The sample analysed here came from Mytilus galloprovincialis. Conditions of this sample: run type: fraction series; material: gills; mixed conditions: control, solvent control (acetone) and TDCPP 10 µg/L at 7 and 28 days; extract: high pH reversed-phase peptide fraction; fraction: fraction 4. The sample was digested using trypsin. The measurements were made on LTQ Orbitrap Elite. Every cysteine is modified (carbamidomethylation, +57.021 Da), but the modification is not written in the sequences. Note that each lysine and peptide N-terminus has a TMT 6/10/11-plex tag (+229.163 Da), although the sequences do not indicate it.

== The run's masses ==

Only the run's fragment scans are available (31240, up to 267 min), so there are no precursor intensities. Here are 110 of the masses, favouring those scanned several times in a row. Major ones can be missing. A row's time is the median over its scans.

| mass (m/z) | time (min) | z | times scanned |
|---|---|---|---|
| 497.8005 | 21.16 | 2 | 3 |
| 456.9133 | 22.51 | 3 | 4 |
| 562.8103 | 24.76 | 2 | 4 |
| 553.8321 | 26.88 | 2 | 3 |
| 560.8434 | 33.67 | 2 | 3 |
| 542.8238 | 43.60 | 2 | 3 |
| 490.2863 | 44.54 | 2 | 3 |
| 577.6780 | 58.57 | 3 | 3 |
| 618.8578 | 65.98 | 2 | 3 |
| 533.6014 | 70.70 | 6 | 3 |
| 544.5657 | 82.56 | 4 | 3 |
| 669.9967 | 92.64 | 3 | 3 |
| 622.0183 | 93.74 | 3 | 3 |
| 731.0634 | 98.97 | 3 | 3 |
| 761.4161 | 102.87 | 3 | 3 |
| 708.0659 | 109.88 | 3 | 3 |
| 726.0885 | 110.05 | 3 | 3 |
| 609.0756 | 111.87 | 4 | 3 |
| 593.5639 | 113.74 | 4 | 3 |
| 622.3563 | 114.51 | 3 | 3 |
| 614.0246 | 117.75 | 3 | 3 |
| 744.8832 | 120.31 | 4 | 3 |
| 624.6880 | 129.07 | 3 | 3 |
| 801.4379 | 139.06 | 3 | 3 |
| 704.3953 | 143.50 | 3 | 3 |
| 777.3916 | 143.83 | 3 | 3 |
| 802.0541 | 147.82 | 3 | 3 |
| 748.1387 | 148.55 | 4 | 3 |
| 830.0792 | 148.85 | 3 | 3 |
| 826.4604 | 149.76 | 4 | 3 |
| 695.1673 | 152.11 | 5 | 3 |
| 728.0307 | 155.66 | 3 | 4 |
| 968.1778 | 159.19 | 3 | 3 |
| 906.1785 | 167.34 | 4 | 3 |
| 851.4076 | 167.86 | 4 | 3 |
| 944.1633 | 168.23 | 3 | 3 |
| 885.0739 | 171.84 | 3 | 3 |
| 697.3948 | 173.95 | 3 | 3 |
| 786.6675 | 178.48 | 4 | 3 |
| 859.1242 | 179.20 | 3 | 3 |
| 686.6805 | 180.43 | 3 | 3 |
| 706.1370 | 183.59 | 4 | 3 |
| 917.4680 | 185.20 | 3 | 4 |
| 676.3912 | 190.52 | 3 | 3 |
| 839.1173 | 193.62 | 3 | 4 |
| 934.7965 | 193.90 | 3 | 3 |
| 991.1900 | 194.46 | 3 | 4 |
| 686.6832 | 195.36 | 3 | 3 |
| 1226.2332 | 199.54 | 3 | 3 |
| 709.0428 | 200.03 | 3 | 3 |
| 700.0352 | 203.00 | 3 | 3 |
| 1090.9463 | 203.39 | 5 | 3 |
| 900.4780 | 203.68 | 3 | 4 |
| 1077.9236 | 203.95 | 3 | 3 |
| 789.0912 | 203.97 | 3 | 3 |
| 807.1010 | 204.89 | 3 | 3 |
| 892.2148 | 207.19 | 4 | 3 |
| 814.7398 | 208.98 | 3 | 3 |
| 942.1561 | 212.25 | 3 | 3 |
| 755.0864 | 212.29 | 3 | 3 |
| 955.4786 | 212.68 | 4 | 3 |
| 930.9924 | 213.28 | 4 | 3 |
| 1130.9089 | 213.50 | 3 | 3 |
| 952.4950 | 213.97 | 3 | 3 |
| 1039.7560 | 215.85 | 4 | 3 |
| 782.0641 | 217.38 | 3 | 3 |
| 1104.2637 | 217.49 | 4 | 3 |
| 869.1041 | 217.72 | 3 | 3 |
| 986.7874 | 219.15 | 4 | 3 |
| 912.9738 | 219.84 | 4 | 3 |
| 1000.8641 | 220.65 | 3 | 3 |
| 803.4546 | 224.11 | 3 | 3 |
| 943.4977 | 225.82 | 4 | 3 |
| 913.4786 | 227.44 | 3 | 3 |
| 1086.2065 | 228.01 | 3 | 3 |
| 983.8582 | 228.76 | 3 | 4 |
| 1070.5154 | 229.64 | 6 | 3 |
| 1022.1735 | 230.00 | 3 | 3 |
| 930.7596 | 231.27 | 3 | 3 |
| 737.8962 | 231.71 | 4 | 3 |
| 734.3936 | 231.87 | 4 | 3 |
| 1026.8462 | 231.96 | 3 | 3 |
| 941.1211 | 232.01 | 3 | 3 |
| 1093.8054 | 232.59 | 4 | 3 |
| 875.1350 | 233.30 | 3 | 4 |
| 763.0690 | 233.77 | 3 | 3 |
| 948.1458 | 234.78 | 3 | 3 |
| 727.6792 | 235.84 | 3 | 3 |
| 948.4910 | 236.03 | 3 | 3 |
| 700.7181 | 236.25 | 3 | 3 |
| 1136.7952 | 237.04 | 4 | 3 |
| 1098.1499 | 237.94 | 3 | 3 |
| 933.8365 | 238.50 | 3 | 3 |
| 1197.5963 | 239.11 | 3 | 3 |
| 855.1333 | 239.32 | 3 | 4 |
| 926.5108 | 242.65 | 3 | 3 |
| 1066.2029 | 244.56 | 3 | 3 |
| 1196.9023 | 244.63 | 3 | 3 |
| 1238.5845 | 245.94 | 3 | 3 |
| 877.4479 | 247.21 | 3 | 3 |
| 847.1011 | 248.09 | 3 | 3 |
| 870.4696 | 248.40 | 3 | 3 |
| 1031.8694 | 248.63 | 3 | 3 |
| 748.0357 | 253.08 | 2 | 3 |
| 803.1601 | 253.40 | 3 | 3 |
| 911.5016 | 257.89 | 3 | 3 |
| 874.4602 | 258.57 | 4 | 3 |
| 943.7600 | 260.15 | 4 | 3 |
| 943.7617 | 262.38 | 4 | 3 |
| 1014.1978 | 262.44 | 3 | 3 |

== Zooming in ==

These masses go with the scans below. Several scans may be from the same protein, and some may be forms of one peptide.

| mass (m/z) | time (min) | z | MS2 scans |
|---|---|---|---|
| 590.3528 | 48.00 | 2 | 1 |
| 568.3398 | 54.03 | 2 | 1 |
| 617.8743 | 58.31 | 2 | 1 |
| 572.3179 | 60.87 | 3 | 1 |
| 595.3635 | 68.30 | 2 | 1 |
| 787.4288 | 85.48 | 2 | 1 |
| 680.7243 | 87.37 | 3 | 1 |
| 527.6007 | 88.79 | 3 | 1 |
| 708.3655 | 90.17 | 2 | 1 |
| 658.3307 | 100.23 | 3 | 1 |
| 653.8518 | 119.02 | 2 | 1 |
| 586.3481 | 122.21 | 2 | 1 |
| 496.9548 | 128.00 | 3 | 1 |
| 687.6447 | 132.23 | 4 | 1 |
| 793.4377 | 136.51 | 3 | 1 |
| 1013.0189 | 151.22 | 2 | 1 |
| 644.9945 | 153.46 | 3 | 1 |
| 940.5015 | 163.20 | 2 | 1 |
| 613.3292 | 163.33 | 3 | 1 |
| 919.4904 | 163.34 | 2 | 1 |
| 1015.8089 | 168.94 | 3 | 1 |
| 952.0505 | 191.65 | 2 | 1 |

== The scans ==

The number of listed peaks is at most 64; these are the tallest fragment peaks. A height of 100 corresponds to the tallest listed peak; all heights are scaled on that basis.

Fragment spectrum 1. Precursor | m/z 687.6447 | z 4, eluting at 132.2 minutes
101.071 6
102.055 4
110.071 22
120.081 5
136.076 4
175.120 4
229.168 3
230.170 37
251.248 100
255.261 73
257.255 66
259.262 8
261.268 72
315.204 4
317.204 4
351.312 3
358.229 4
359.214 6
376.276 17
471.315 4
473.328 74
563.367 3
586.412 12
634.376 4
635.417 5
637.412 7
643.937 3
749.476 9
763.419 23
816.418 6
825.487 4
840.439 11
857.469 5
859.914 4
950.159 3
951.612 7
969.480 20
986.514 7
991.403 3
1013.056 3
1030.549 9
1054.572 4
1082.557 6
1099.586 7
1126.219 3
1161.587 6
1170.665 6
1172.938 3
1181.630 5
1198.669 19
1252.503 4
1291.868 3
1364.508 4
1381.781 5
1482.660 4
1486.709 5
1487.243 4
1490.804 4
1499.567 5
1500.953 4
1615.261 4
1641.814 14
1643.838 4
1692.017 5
Identified fragments:
376.276,y1
473.328,y2
586.412,y3
749.476,y4
471.315,b2
857.469,b5
986.514,b6
1099.586,b7
1198.669,b8
1641.814,b12
840.439,b5-NH3
969.480,b6-NH3
1082.557,b7-NH3
1181.630,b8-NH3
1170.665,a8
101.071,imm(Q)
102.055,imm(E)
136.076,imm(Y)
230.170,tag ion
Peptide candidates:
1. LQRDDELVQAEDKYLPK	0.98
From: phosphoenolpyruvate mutase (MGAL_10B037203, A0A8B6HP01)

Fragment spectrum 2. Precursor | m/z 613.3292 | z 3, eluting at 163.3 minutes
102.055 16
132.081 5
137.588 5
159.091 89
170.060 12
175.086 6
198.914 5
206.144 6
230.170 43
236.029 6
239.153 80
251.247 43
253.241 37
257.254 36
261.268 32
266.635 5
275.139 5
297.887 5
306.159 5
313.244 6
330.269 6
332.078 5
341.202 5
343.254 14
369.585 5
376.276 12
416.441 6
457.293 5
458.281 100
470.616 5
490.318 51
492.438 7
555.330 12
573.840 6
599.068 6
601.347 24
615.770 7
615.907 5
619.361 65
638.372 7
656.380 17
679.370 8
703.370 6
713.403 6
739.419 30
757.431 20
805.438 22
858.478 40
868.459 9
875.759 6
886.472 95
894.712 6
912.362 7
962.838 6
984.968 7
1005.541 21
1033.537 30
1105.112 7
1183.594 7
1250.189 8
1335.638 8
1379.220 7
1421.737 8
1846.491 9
Identified fragments:
376.276,y1
490.318,y2
619.361,y3
805.438,y4
343.254,b1
458.281,b2
555.330,b3
656.380,b4
757.431,b5
886.472,b6
1033.537,b7
601.347,y3-H2O
638.372,b4-H2O
739.419,b5-H2O
868.459,b6-H2O
858.478,a6
1005.541,a7
102.055,imm(E)
159.091,imm(W)
230.170,tag ion
Peptide candidates:
1. LDPTTEFWENK	0.99
From: Transporter (MGAL_10B032290, A0A8B6HK91)

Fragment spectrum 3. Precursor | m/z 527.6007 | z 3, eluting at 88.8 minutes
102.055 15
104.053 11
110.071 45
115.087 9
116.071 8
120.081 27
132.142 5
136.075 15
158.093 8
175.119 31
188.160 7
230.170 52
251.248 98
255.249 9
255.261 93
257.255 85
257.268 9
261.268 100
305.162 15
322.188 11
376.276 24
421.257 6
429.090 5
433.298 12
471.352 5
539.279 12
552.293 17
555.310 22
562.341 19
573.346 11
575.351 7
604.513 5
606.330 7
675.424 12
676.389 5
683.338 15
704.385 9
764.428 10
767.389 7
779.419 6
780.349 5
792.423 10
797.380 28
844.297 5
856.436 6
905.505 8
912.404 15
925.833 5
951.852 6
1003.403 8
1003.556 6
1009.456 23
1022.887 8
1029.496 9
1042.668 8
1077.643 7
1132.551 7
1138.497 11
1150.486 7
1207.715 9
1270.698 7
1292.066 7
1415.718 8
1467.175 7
Identified fragments:
175.119,y1
322.188,y2
421.257,y3
552.293,y4
683.338,y5
797.380,y6
912.404,y7
1009.456,y8
1138.497,y9
1029.496,b7
158.093,y1-NH3
305.162,y2-NH3
780.349,y6-NH3
555.310,b3-NH3
767.389,b5-NH3
102.055,imm(E)
104.053,imm(M)
120.081,imm(F)
230.170,tag ion
Peptide candidates:
1. GREPDNMMVFR	0.99
From: EF-hand domain-containing protein (MGAL_10B022822, A0A8B6HUJ9)

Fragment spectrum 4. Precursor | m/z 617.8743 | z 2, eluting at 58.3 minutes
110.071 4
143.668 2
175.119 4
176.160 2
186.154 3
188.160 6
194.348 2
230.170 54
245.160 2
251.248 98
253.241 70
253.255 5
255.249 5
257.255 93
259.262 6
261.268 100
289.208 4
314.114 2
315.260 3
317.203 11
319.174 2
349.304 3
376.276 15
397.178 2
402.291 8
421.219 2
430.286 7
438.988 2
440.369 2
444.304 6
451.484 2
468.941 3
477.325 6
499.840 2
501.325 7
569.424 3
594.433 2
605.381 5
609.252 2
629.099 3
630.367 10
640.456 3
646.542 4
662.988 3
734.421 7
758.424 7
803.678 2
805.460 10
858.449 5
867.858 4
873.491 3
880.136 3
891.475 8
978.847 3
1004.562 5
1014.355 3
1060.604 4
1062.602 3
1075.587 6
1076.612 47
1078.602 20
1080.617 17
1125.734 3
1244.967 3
Identified fragments:
376.276,y1
477.325,y2
605.381,y3
734.421,y4
805.460,y5
317.203,b1
430.286,b2
501.325,b3
630.367,b4
758.424,b5
289.208,a1
402.291,a2
230.170,tag ion
Peptide candidates:
1. SIAEQTK	0.85
From: 3-hydroxybutyrate dehydrogenase (MGAL_10B063042, A0A8B6F8Q8)

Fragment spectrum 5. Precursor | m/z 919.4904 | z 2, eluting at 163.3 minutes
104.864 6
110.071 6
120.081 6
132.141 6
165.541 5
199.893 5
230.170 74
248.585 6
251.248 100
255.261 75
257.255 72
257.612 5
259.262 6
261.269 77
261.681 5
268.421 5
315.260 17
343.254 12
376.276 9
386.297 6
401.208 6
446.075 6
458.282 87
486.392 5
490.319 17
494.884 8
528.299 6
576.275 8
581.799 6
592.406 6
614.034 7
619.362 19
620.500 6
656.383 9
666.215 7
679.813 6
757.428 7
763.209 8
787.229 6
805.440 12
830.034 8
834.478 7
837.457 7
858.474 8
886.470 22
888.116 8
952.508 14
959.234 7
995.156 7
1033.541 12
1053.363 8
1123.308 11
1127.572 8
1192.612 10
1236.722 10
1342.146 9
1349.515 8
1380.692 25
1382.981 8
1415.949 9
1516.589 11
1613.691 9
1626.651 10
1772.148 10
Same neutral mass as scan 2, in a different charge state and at about the same time. Recurring here: that scan's b4, b5, b6, b7, y1, y2, y3 and y4.
Identified fragments:
376.276,y1
490.319,y2
619.362,y3
805.440,y4
952.508,y5
1380.692,y9
343.254,b1
458.282,b2
656.383,b4
757.428,b5
886.470,b6
1033.541,b7
315.260,a1
858.474,a6
120.081,imm(F)
230.170,tag ion
Peptide candidates:
1. LDPTTEFWENK	0.99
From: Transporter (MGAL_10B032290, A0A8B6HK91)

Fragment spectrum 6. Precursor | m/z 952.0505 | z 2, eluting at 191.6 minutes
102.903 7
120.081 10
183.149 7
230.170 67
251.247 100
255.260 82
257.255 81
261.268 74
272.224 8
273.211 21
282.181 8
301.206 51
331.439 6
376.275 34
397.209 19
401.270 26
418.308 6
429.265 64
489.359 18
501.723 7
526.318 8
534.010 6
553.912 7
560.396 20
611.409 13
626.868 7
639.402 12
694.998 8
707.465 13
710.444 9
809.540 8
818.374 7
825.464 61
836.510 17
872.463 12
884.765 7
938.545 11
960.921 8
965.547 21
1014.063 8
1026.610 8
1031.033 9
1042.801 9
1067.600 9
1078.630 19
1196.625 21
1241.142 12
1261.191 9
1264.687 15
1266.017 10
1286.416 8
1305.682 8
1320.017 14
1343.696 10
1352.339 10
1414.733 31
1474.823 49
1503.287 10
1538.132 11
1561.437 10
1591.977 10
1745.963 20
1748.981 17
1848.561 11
Identified fragments:
376.275,y1
489.359,y2
560.396,y3
707.465,y4
836.510,y5
965.547,y6
1078.630,y7
1264.687,y9
1474.823,y11
301.206,b1
429.265,b2
526.318,b3
639.402,b4
710.444,b5
825.464,b6
938.545,b7
1067.600,b8
1196.625,b9
1343.696,b10
1414.733,b11
273.211,a1
401.270,a2
611.409,a4
282.181,int. PLA
397.209,int. PLAD
120.081,imm(F)
230.170,tag ion
Peptide candidates:
1. AQPLADIEEFALK	0.99
From: phosphoenolpyruvate mutase (MGAL_10B037203, A0A8B6HP01)

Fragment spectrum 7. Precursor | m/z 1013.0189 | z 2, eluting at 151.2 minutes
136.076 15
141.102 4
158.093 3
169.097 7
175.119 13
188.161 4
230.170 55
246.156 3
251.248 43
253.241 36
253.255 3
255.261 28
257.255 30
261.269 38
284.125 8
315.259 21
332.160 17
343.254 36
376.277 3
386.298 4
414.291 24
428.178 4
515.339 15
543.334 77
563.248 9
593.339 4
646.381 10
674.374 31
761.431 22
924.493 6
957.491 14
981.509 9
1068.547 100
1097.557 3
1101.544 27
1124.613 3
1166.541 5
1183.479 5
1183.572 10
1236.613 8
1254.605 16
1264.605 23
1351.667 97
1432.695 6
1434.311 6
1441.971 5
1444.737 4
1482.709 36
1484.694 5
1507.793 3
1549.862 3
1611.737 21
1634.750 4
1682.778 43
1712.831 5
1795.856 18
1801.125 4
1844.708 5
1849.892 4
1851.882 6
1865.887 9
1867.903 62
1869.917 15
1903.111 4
Identified fragments:
175.119,y1
246.156,y2
593.339,y5
761.431,y7
924.493,y8
981.509,y9
1068.547,y10
1183.572,y11
1254.605,y12
1351.667,y13
1482.709,y14
1611.737,y15
1682.778,y16
343.254,b1
414.291,b2
543.334,b3
674.374,b4
957.491,b7
1101.544,b9
1264.605,b10
1432.695,b12
158.093,y1-NH3
1166.541,y11-NH3
315.259,a1
386.298,a2
515.339,a3
646.381,a4
1236.613,a10
141.102,int. PA-CO
169.097,int. PA
284.125,int. PAD
332.160,int. YPA
428.178,int. PADSG
136.076,imm(Y)
230.170,tag ion
Peptide candidates:
1. LAEMPADSGYPAYLAAR	0.99
From: H(+)-transporting two-sector ATPase (MGAL_10B024598, A0A8B6EUI4)

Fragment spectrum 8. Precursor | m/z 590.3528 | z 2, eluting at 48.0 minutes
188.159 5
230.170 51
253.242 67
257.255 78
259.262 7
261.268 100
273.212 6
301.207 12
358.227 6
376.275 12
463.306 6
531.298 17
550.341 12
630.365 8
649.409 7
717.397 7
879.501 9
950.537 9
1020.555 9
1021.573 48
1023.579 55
Identified fragments:
376.275,y1
463.306,y2
550.341,y3
649.409,y4
879.501,y6
301.207,b1
531.298,b3
630.365,b4
717.397,b5
273.212,a1
230.170,tag ion
Peptide candidates:
1. ATEVSSK	0.90
From: Antigen KI-67 (MGAL_10B066930, A0A8B6CXX8)

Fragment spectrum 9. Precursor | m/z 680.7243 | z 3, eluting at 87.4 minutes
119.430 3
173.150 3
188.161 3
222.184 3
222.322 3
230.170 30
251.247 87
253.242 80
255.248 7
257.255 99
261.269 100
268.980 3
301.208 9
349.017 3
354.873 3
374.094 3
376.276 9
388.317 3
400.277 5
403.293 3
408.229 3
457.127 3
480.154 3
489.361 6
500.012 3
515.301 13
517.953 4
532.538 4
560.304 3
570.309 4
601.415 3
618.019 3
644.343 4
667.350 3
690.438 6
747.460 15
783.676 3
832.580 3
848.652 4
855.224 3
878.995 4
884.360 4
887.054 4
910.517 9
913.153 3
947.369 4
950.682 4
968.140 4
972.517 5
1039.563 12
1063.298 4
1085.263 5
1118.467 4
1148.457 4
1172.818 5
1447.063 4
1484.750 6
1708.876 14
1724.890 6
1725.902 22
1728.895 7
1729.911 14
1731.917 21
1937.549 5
Identified fragments:
376.276,y1
489.361,y2
690.438,y4
747.460,y5
910.517,y6
1039.563,y7
301.208,b1
400.277,b2
515.301,b3
644.343,b4
667.350,b8-NH3^2
230.170,tag ion
Peptide candidates:
1. AVDEKEYGSNLK	0.90
From: Transporter (MGAL_10B032290, A0A8B6HK91)

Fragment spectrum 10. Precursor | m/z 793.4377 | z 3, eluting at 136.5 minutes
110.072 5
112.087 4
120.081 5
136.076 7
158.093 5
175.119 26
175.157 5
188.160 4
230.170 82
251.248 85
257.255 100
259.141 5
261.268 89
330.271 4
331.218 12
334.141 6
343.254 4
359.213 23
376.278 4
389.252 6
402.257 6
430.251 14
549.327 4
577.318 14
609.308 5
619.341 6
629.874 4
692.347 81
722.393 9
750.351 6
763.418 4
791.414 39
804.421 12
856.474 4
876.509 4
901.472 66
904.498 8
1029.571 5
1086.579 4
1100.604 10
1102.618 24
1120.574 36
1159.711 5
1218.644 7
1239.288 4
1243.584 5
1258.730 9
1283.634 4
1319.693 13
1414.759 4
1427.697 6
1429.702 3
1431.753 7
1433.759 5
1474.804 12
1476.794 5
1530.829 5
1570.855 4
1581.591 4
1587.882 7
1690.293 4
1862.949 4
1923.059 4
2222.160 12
Identified fragments:
175.119,y1
389.252,y3
619.341,y5
804.421,y7
901.472,y8
1258.730,y9
629.874,y9^2
1474.804,y11
1587.882,y12
359.213,b1
430.251,b2
577.318,b3
692.347,b4
791.414,b5
904.498,b6
1120.574,b8
158.093,y1-NH3
259.141,y2-NH3
1570.855,y12-NH3
331.218,a1
402.257,a2
549.327,a3
763.418,a5
334.141,int. AFD
112.087,imm(R-NH3)
120.081,imm(F)
230.170,tag ion
Peptide candidates:
1. EAFDVLTDKPGQTELTR	0.99
From: JmjC domain-containing protein (MGAL_10B059642, A0A8B6CQ69)

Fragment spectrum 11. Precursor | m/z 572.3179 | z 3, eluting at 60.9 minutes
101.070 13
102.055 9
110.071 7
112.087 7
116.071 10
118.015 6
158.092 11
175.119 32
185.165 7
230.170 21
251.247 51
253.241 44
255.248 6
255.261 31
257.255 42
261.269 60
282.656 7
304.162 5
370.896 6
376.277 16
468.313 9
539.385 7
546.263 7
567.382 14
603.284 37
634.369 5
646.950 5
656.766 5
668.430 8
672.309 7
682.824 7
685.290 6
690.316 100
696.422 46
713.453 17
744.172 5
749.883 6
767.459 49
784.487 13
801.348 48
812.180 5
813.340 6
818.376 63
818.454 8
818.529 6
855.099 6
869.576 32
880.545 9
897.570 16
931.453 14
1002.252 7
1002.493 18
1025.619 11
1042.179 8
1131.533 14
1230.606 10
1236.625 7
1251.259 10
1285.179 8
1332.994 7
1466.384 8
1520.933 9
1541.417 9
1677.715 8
Identified fragments:
175.119,y1
304.162,y2
546.263,y5
603.284,y6
690.316,y7
818.376,y8
931.453,y9
1002.493,y10
1131.533,y11
1230.606,y12
713.453,b4
784.487,b5
897.570,b6
158.092,y1-NH3
672.309,y7-H2O
801.348,y8-NH3
468.313,b2-NH3
567.382,b3-NH3
696.422,b4-NH3
767.459,b5-NH3
880.545,b6-NH3
869.576,a6
101.070,imm(Q)
102.055,imm(E)
112.087,imm(R-NH3)
230.170,tag ion
Peptide candidates:
1. VRVEALQSGGGQER	0.99
From: Cysteine desulfurase (MGAL_10B085461, A0A8B6GZT3)

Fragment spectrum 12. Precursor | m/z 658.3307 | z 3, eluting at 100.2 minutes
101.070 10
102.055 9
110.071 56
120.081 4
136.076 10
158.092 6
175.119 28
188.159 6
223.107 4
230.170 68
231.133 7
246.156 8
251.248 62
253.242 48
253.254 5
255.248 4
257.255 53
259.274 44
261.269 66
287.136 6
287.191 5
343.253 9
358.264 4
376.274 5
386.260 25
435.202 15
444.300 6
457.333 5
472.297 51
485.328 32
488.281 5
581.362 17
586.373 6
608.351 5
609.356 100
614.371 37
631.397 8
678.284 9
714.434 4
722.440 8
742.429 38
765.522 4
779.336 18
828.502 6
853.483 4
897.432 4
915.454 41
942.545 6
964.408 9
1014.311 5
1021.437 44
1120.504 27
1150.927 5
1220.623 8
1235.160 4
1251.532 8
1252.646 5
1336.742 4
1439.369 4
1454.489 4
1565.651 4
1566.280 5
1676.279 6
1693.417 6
Identified fragments:
175.119,y1
435.202,y3
678.284,y6
779.336,y7
964.408,y9
1021.437,y10
1120.504,y11
343.253,b1
472.297,b2
609.356,b3
722.440,b4
853.483,b5
158.092,y1-NH3
287.136,y2-NH3
444.300,a2
581.362,a3
101.070,imm(Q)
102.055,imm(E)
110.071,imm(H)
230.170,tag ion
Peptide candidates:
1. IEHIMVGGQTGADMER	0.99
From: Ectoine hydroxylase (MGAL_10B050214, A0A8B6EA29)

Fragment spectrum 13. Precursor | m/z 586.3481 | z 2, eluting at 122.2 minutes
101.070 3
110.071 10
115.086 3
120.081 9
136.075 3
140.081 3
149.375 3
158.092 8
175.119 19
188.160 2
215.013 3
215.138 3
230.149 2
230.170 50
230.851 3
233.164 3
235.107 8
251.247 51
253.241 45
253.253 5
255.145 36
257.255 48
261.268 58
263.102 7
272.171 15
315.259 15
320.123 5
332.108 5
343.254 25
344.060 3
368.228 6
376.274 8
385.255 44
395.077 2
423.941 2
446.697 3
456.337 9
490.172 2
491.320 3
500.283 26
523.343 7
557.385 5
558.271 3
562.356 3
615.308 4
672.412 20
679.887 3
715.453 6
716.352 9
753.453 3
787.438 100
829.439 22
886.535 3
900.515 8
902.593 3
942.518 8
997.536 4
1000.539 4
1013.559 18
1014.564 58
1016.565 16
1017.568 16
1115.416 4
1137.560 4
Identified fragments:
175.119,y1
272.171,y2
385.255,y3
500.283,y4
615.308,y5
716.352,y6
829.439,y7
343.254,b1
456.337,b2
557.385,b3
672.412,b4
787.438,b5
900.515,b6
158.092,y1-NH3
255.145,y2-NH3
368.228,y3-NH3
315.259,a1
215.138,int. IT
332.108,int. TDD
230.170,tag ion
Peptide candidates:
1. IITDDIPR	0.99
From: Calcineurin-binding protein cabin-1 (MGAL_10B062322, A0A8B6ED81)

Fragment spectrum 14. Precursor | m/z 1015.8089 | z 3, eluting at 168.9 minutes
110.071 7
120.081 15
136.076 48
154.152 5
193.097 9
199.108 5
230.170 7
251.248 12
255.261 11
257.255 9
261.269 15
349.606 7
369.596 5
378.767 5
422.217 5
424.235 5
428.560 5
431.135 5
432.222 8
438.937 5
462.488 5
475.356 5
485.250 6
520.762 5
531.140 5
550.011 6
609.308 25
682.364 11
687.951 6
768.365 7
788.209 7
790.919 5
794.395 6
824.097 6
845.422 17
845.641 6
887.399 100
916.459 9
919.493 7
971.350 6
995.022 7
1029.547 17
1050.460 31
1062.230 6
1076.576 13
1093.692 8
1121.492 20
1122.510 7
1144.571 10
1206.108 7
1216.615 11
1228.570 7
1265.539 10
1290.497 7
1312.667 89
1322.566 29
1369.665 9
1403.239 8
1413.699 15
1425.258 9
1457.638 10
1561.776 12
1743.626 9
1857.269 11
Identified fragments:
432.222,y3
682.364,y5
845.422,y6
916.459,y7
1029.547,y8
1144.571,y9
1312.667,y11
1413.699,y12
609.308,b3
887.399,b5
1050.460,b6
1121.492,b7
1265.539,b9
1322.566,b10
199.108,int. TP
485.250,int. LAYH
110.071,imm(H)
120.081,imm(F)
136.076,imm(Y)
230.170,tag ion
Peptide candidates:
1. YSEYDYAGSGYFTPADLAYHIQER	0.99
From: EF-hand domain-containing protein (MGAL_10B022822, A0A8B6HUJ9)

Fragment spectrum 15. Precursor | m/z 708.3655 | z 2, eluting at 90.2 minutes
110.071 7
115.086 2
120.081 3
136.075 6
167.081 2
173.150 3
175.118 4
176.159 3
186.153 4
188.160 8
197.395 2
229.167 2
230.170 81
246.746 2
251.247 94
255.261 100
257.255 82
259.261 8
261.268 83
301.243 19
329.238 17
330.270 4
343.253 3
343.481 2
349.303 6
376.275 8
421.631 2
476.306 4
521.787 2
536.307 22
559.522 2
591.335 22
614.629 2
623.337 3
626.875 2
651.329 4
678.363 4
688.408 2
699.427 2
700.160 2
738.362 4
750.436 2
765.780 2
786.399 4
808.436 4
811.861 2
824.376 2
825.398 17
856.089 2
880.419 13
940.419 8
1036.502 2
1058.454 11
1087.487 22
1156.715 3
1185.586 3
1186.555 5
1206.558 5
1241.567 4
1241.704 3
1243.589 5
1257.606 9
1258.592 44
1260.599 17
Identified fragments:
376.275,y1
536.307,y2
651.329,y3
738.362,y4
825.398,y5
940.419,y6
1087.487,y7
329.238,b1
476.306,b2
591.335,b3
678.363,b4
880.419,b6
301.243,a1
120.081,imm(F)
230.170,tag ion
Peptide candidates:
1. VFDSSDCK	0.99
From: JmjC domain-containing protein (MGAL_10B059642, A0A8B6CQ69)

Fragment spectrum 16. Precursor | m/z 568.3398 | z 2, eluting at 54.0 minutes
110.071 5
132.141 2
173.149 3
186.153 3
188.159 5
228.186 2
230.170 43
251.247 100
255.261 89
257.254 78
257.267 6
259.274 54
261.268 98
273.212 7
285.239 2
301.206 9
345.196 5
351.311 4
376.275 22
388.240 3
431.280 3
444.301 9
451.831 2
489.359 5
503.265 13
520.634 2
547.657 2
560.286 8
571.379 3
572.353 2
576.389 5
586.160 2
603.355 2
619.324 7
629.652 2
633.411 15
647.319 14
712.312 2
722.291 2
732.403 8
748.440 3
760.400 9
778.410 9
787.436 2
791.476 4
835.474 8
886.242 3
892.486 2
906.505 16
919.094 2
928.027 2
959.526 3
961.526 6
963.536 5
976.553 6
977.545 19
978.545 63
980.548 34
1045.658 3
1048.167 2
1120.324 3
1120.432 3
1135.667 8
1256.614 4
Identified fragments:
376.275,y1
489.359,y2
576.389,y3
633.411,y4
748.440,y5
835.474,y6
301.206,b1
388.240,b2
503.265,b3
560.286,b4
647.319,b5
760.400,b6
273.212,a1
619.324,a5
732.403,a6
1135.667,precursor
230.170,tag ion
Peptide candidates:
1. ASDGSIK	0.90
From: Cilia- and flagella-associated protein 69 ARM repeats domain-containing protein (MGAL_10B042401, A0A8B6CFP4)

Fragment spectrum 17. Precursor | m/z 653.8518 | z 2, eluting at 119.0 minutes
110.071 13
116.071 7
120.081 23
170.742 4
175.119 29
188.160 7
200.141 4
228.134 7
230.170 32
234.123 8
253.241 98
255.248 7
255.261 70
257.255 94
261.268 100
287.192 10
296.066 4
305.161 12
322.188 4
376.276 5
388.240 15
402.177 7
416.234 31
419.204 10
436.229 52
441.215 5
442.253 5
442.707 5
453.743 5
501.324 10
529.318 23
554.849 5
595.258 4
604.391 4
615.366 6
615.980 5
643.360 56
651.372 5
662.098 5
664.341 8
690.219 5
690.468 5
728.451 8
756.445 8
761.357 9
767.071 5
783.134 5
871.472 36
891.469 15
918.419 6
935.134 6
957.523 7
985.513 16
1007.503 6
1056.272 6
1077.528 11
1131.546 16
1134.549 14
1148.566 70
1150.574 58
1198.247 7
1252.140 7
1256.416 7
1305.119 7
Identified fragments:
175.119,y1
322.188,y2
436.229,y3
664.341,y5
891.469,y7
287.192,b1
416.234,b2
529.318,b3
643.360,b4
756.445,b5
871.472,b6
985.513,b7
305.161,y2-NH3
419.204,y3-NH3
761.357,y6-NH3
388.240,a2
501.324,a3
615.366,a4
728.451,a5
957.523,a7
120.081,imm(F)
230.170,tag ion
Peptide candidates:
1. GEINLDNFR	0.99
From: Transporter (MGAL_10B032290, A0A8B6HK91)

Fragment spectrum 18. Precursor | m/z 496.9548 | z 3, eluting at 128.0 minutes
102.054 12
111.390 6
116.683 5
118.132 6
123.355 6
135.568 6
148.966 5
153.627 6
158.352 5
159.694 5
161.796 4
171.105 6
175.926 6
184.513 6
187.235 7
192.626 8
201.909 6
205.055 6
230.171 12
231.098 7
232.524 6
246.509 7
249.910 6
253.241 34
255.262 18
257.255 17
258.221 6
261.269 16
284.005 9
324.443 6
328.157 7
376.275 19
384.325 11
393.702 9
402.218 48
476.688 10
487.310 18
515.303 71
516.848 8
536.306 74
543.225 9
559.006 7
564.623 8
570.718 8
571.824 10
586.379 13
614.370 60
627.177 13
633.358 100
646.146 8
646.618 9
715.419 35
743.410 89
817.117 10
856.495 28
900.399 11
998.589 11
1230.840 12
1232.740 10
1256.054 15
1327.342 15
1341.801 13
Identified fragments:
376.275,y1
536.306,y2
633.358,y3
402.218,b2
515.303,b3
614.370,b4
743.410,b5
856.495,b6
487.310,a3
586.379,a4
715.419,a5
102.054,imm(E)
230.171,tag ion
Peptide candidates:
1. GDLVELPCK	0.99
From: EF-hand domain-containing protein (MGAL_10B022822, A0A8B6HUJ9)

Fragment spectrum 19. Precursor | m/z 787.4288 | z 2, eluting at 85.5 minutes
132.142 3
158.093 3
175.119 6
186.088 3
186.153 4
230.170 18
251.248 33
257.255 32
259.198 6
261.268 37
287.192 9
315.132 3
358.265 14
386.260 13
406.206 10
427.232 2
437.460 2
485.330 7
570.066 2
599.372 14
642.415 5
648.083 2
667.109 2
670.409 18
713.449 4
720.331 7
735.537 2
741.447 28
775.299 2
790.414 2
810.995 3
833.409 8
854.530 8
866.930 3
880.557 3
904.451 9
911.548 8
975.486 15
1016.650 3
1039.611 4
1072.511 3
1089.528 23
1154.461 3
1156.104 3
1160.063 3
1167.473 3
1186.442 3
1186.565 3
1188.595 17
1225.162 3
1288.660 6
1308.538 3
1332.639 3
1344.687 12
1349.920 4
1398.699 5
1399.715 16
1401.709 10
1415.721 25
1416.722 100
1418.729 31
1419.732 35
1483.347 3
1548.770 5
Identified fragments:
175.119,y1
406.206,y4
720.331,y7
833.409,y8
904.451,y9
975.486,y10
1089.528,y11
1188.595,y12
287.192,b1
386.260,b2
485.330,b3
599.372,b4
670.409,b5
741.447,b6
854.530,b7
911.548,b8
1039.611,b9
158.093,y1-NH3
1072.511,y11-NH3
259.198,a1
358.265,a2
642.415,a5
713.449,a6
315.132,int. GQE
230.170,tag ion
Peptide candidates:
1. GVVNAALGQESGSR	0.99
From: Intraflagellar transport protein 56 (MGAL_10B033604, A0A8B6C9P1)

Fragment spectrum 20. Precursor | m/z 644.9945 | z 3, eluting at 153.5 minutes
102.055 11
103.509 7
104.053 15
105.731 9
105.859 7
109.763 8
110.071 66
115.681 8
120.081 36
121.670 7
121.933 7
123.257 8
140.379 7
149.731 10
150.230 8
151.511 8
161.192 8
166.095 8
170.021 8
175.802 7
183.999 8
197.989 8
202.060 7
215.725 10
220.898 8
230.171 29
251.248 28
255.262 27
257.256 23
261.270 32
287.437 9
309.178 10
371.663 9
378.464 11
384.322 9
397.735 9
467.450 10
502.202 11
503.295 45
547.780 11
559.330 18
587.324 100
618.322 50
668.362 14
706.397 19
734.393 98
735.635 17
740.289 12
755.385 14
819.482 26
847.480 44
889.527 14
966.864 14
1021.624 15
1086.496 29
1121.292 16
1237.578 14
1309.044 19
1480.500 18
Identified fragments:
503.295,y5
618.322,y6
755.385,y7
1086.496,y10
587.324,b3
734.393,b4
847.480,b5
559.330,a3
706.397,a4
819.482,a5
102.055,imm(E)
104.053,imm(M)
110.071,imm(H)
120.081,imm(F)
230.171,tag ion
Peptide candidates:
1. DLEFIMEAHN(deam)GLSAR	0.85
From: phosphoenolpyruvate mutase (MGAL_10B037203, A0A8B6HP01)

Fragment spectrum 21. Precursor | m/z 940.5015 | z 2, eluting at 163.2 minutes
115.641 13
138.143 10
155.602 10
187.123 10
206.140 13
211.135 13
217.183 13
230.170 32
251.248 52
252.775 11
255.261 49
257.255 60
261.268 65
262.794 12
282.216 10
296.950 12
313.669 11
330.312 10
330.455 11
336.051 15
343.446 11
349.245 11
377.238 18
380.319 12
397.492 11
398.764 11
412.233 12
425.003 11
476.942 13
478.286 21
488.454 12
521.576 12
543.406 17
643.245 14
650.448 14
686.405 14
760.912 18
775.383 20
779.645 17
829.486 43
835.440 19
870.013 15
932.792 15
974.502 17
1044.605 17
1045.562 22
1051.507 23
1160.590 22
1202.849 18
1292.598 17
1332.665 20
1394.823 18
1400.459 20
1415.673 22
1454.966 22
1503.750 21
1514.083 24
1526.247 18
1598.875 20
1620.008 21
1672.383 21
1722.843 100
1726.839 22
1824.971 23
Identified fragments:
829.486,y8
1045.562,y10
1160.590,y11
1503.750,y14
377.238,b1
478.286,b2
835.440,b5
1051.507,b7
349.245,a1
230.170,tag ion
Peptide candidates:
1. FTLEDTDLSVANAVR	0.90
From: DNA-directed RNA polymerase II subunit RPB3 (MGAL_10B076734, A0A8B6GIV3)

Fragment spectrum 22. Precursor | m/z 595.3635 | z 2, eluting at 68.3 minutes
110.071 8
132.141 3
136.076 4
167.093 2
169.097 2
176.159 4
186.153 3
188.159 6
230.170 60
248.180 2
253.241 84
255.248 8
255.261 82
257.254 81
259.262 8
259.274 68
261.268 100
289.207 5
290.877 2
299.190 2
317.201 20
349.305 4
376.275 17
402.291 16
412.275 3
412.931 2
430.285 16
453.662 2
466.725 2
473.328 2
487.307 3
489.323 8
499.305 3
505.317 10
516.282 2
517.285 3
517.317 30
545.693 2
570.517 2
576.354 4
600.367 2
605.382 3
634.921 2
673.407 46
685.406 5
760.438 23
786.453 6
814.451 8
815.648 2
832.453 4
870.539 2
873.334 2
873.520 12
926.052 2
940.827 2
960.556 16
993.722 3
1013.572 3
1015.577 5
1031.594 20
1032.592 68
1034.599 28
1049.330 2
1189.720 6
Identified fragments:
376.275,y1
505.317,y2
576.354,y3
673.407,y4
760.438,y5
873.520,y6
317.201,b1
430.285,b2
517.317,b3
685.406,b5
814.451,b6
487.307,y2-H2O
412.275,b2-H2O
499.305,b3-H2O
289.207,a1
402.291,a2
489.323,a3
786.453,a6
1189.720,precursor
230.170,tag ion
Peptide candidates:
1. SLSPAEK	0.99
From: Antigen KI-67 (MGAL_10B066930, A0A8B6CXX8)

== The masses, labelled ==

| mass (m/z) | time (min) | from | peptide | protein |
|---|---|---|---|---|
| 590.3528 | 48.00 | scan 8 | ATEVSSK | Antigen KI-67 (A0A8B6CXX8) |
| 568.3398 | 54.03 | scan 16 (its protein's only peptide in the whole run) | ASDGSIK | Cilia- and flagella-associated protein 69 ARM repeats domain-containing protein (A0A8B6CFP4) (rests on one peptide) |
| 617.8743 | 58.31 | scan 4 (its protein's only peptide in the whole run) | SIAEQTK | 3-hydroxybutyrate dehydrogenase (A0A8B6F8Q8) (rests on one peptide) |
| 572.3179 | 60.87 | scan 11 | VRVEALQSGGGQER | Cysteine desulfurase (A0A8B6GZT3) |
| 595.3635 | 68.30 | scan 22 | SLSPAEK | Antigen KI-67 (A0A8B6CXX8) |
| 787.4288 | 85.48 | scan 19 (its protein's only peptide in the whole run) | GVVNAALGQESGSR | Intraflagellar transport protein 56 (A0A8B6C9P1) (rests on one peptide) |
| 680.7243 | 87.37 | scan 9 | AVDEKEYGSNLK | Transporter (A0A8B6HK91) |
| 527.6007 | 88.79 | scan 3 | GREPDNMMVFR | EF-hand domain-containing protein (A0A8B6HUJ9) |
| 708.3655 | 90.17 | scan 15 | VFDSSDCK | JmjC domain-containing protein (A0A8B6CQ69) |
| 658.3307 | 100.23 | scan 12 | IEHIMVGGQTGADMER | Ectoine hydroxylase (A0A8B6EA29) |
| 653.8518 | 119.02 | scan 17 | GEINLDNFR | Transporter (A0A8B6HK91) |
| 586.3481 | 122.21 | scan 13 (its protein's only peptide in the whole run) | IITDDIPR | Calcineurin-binding protein cabin-1 (A0A8B6ED81) (rests on one peptide) |
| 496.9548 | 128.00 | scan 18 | GDLVELPCK | EF-hand domain-containing protein (A0A8B6HUJ9) |
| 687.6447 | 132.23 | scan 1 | LQRDDELVQAEDKYLPK | phosphoenolpyruvate mutase (A0A8B6HP01) |
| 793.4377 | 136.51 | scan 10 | EAFDVLTDKPGQTELTR | JmjC domain-containing protein (A0A8B6CQ69) |
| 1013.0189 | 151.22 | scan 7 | LAEMPADSGYPAYLAAR | H(+)-transporting two-sector ATPase (A0A8B6EUI4) |
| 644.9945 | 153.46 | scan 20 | DLEFIMEAHN(deam)GLSAR | phosphoenolpyruvate mutase (A0A8B6HP01) |
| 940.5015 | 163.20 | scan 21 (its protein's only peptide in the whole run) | FTLEDTDLSVANAVR | DNA-directed RNA polymerase II subunit RPB3 (A0A8B6GIV3) (rests on one peptide) |
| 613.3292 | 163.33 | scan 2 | LDPTTEFWENK | Transporter (A0A8B6HK91) |
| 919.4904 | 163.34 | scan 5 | LDPTTEFWENK | Transporter (A0A8B6HK91) |
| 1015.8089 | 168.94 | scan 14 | YSEYDYAGSGYFTPADLAYHIQER | EF-hand domain-containing protein (A0A8B6HUJ9) |
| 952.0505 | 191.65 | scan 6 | AQPLADIEEFALK | phosphoenolpyruvate mutase (A0A8B6HP01) |

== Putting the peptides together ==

- Scans 1, 6 and 20: 3 peptides of phosphoenolpyruvate mutase (MGAL_10B037203, A0A8B6HP01). These scans cover residues 53-67, 163-175 and 312-328 of its 329 residues.
- Scans 2, 5, 9 and 17: 3 peptides of Transporter (MGAL_10B032290, A0A8B6HK91). These scans cover residues 10-21, 182-192 and 587-595 of its 635 residues.
- Scans 3, 14 and 18: 3 peptides of EF-hand domain-containing protein (MGAL_10B022822, A0A8B6HUJ9). These scans cover residues 138-146 and 316-350 of its 379 residues.
- Scans 8 and 22: 2 peptides of Antigen KI-67 (MGAL_10B066930, A0A8B6CXX8). These scans cover residues 786-792 and 1437-1443 of its 1987 residues.
- Scans 10 and 15: 2 peptides of JmjC domain-containing protein (MGAL_10B059642, A0A8B6CQ69). These scans cover residues 297-304 and 382-398 of its 431 residues.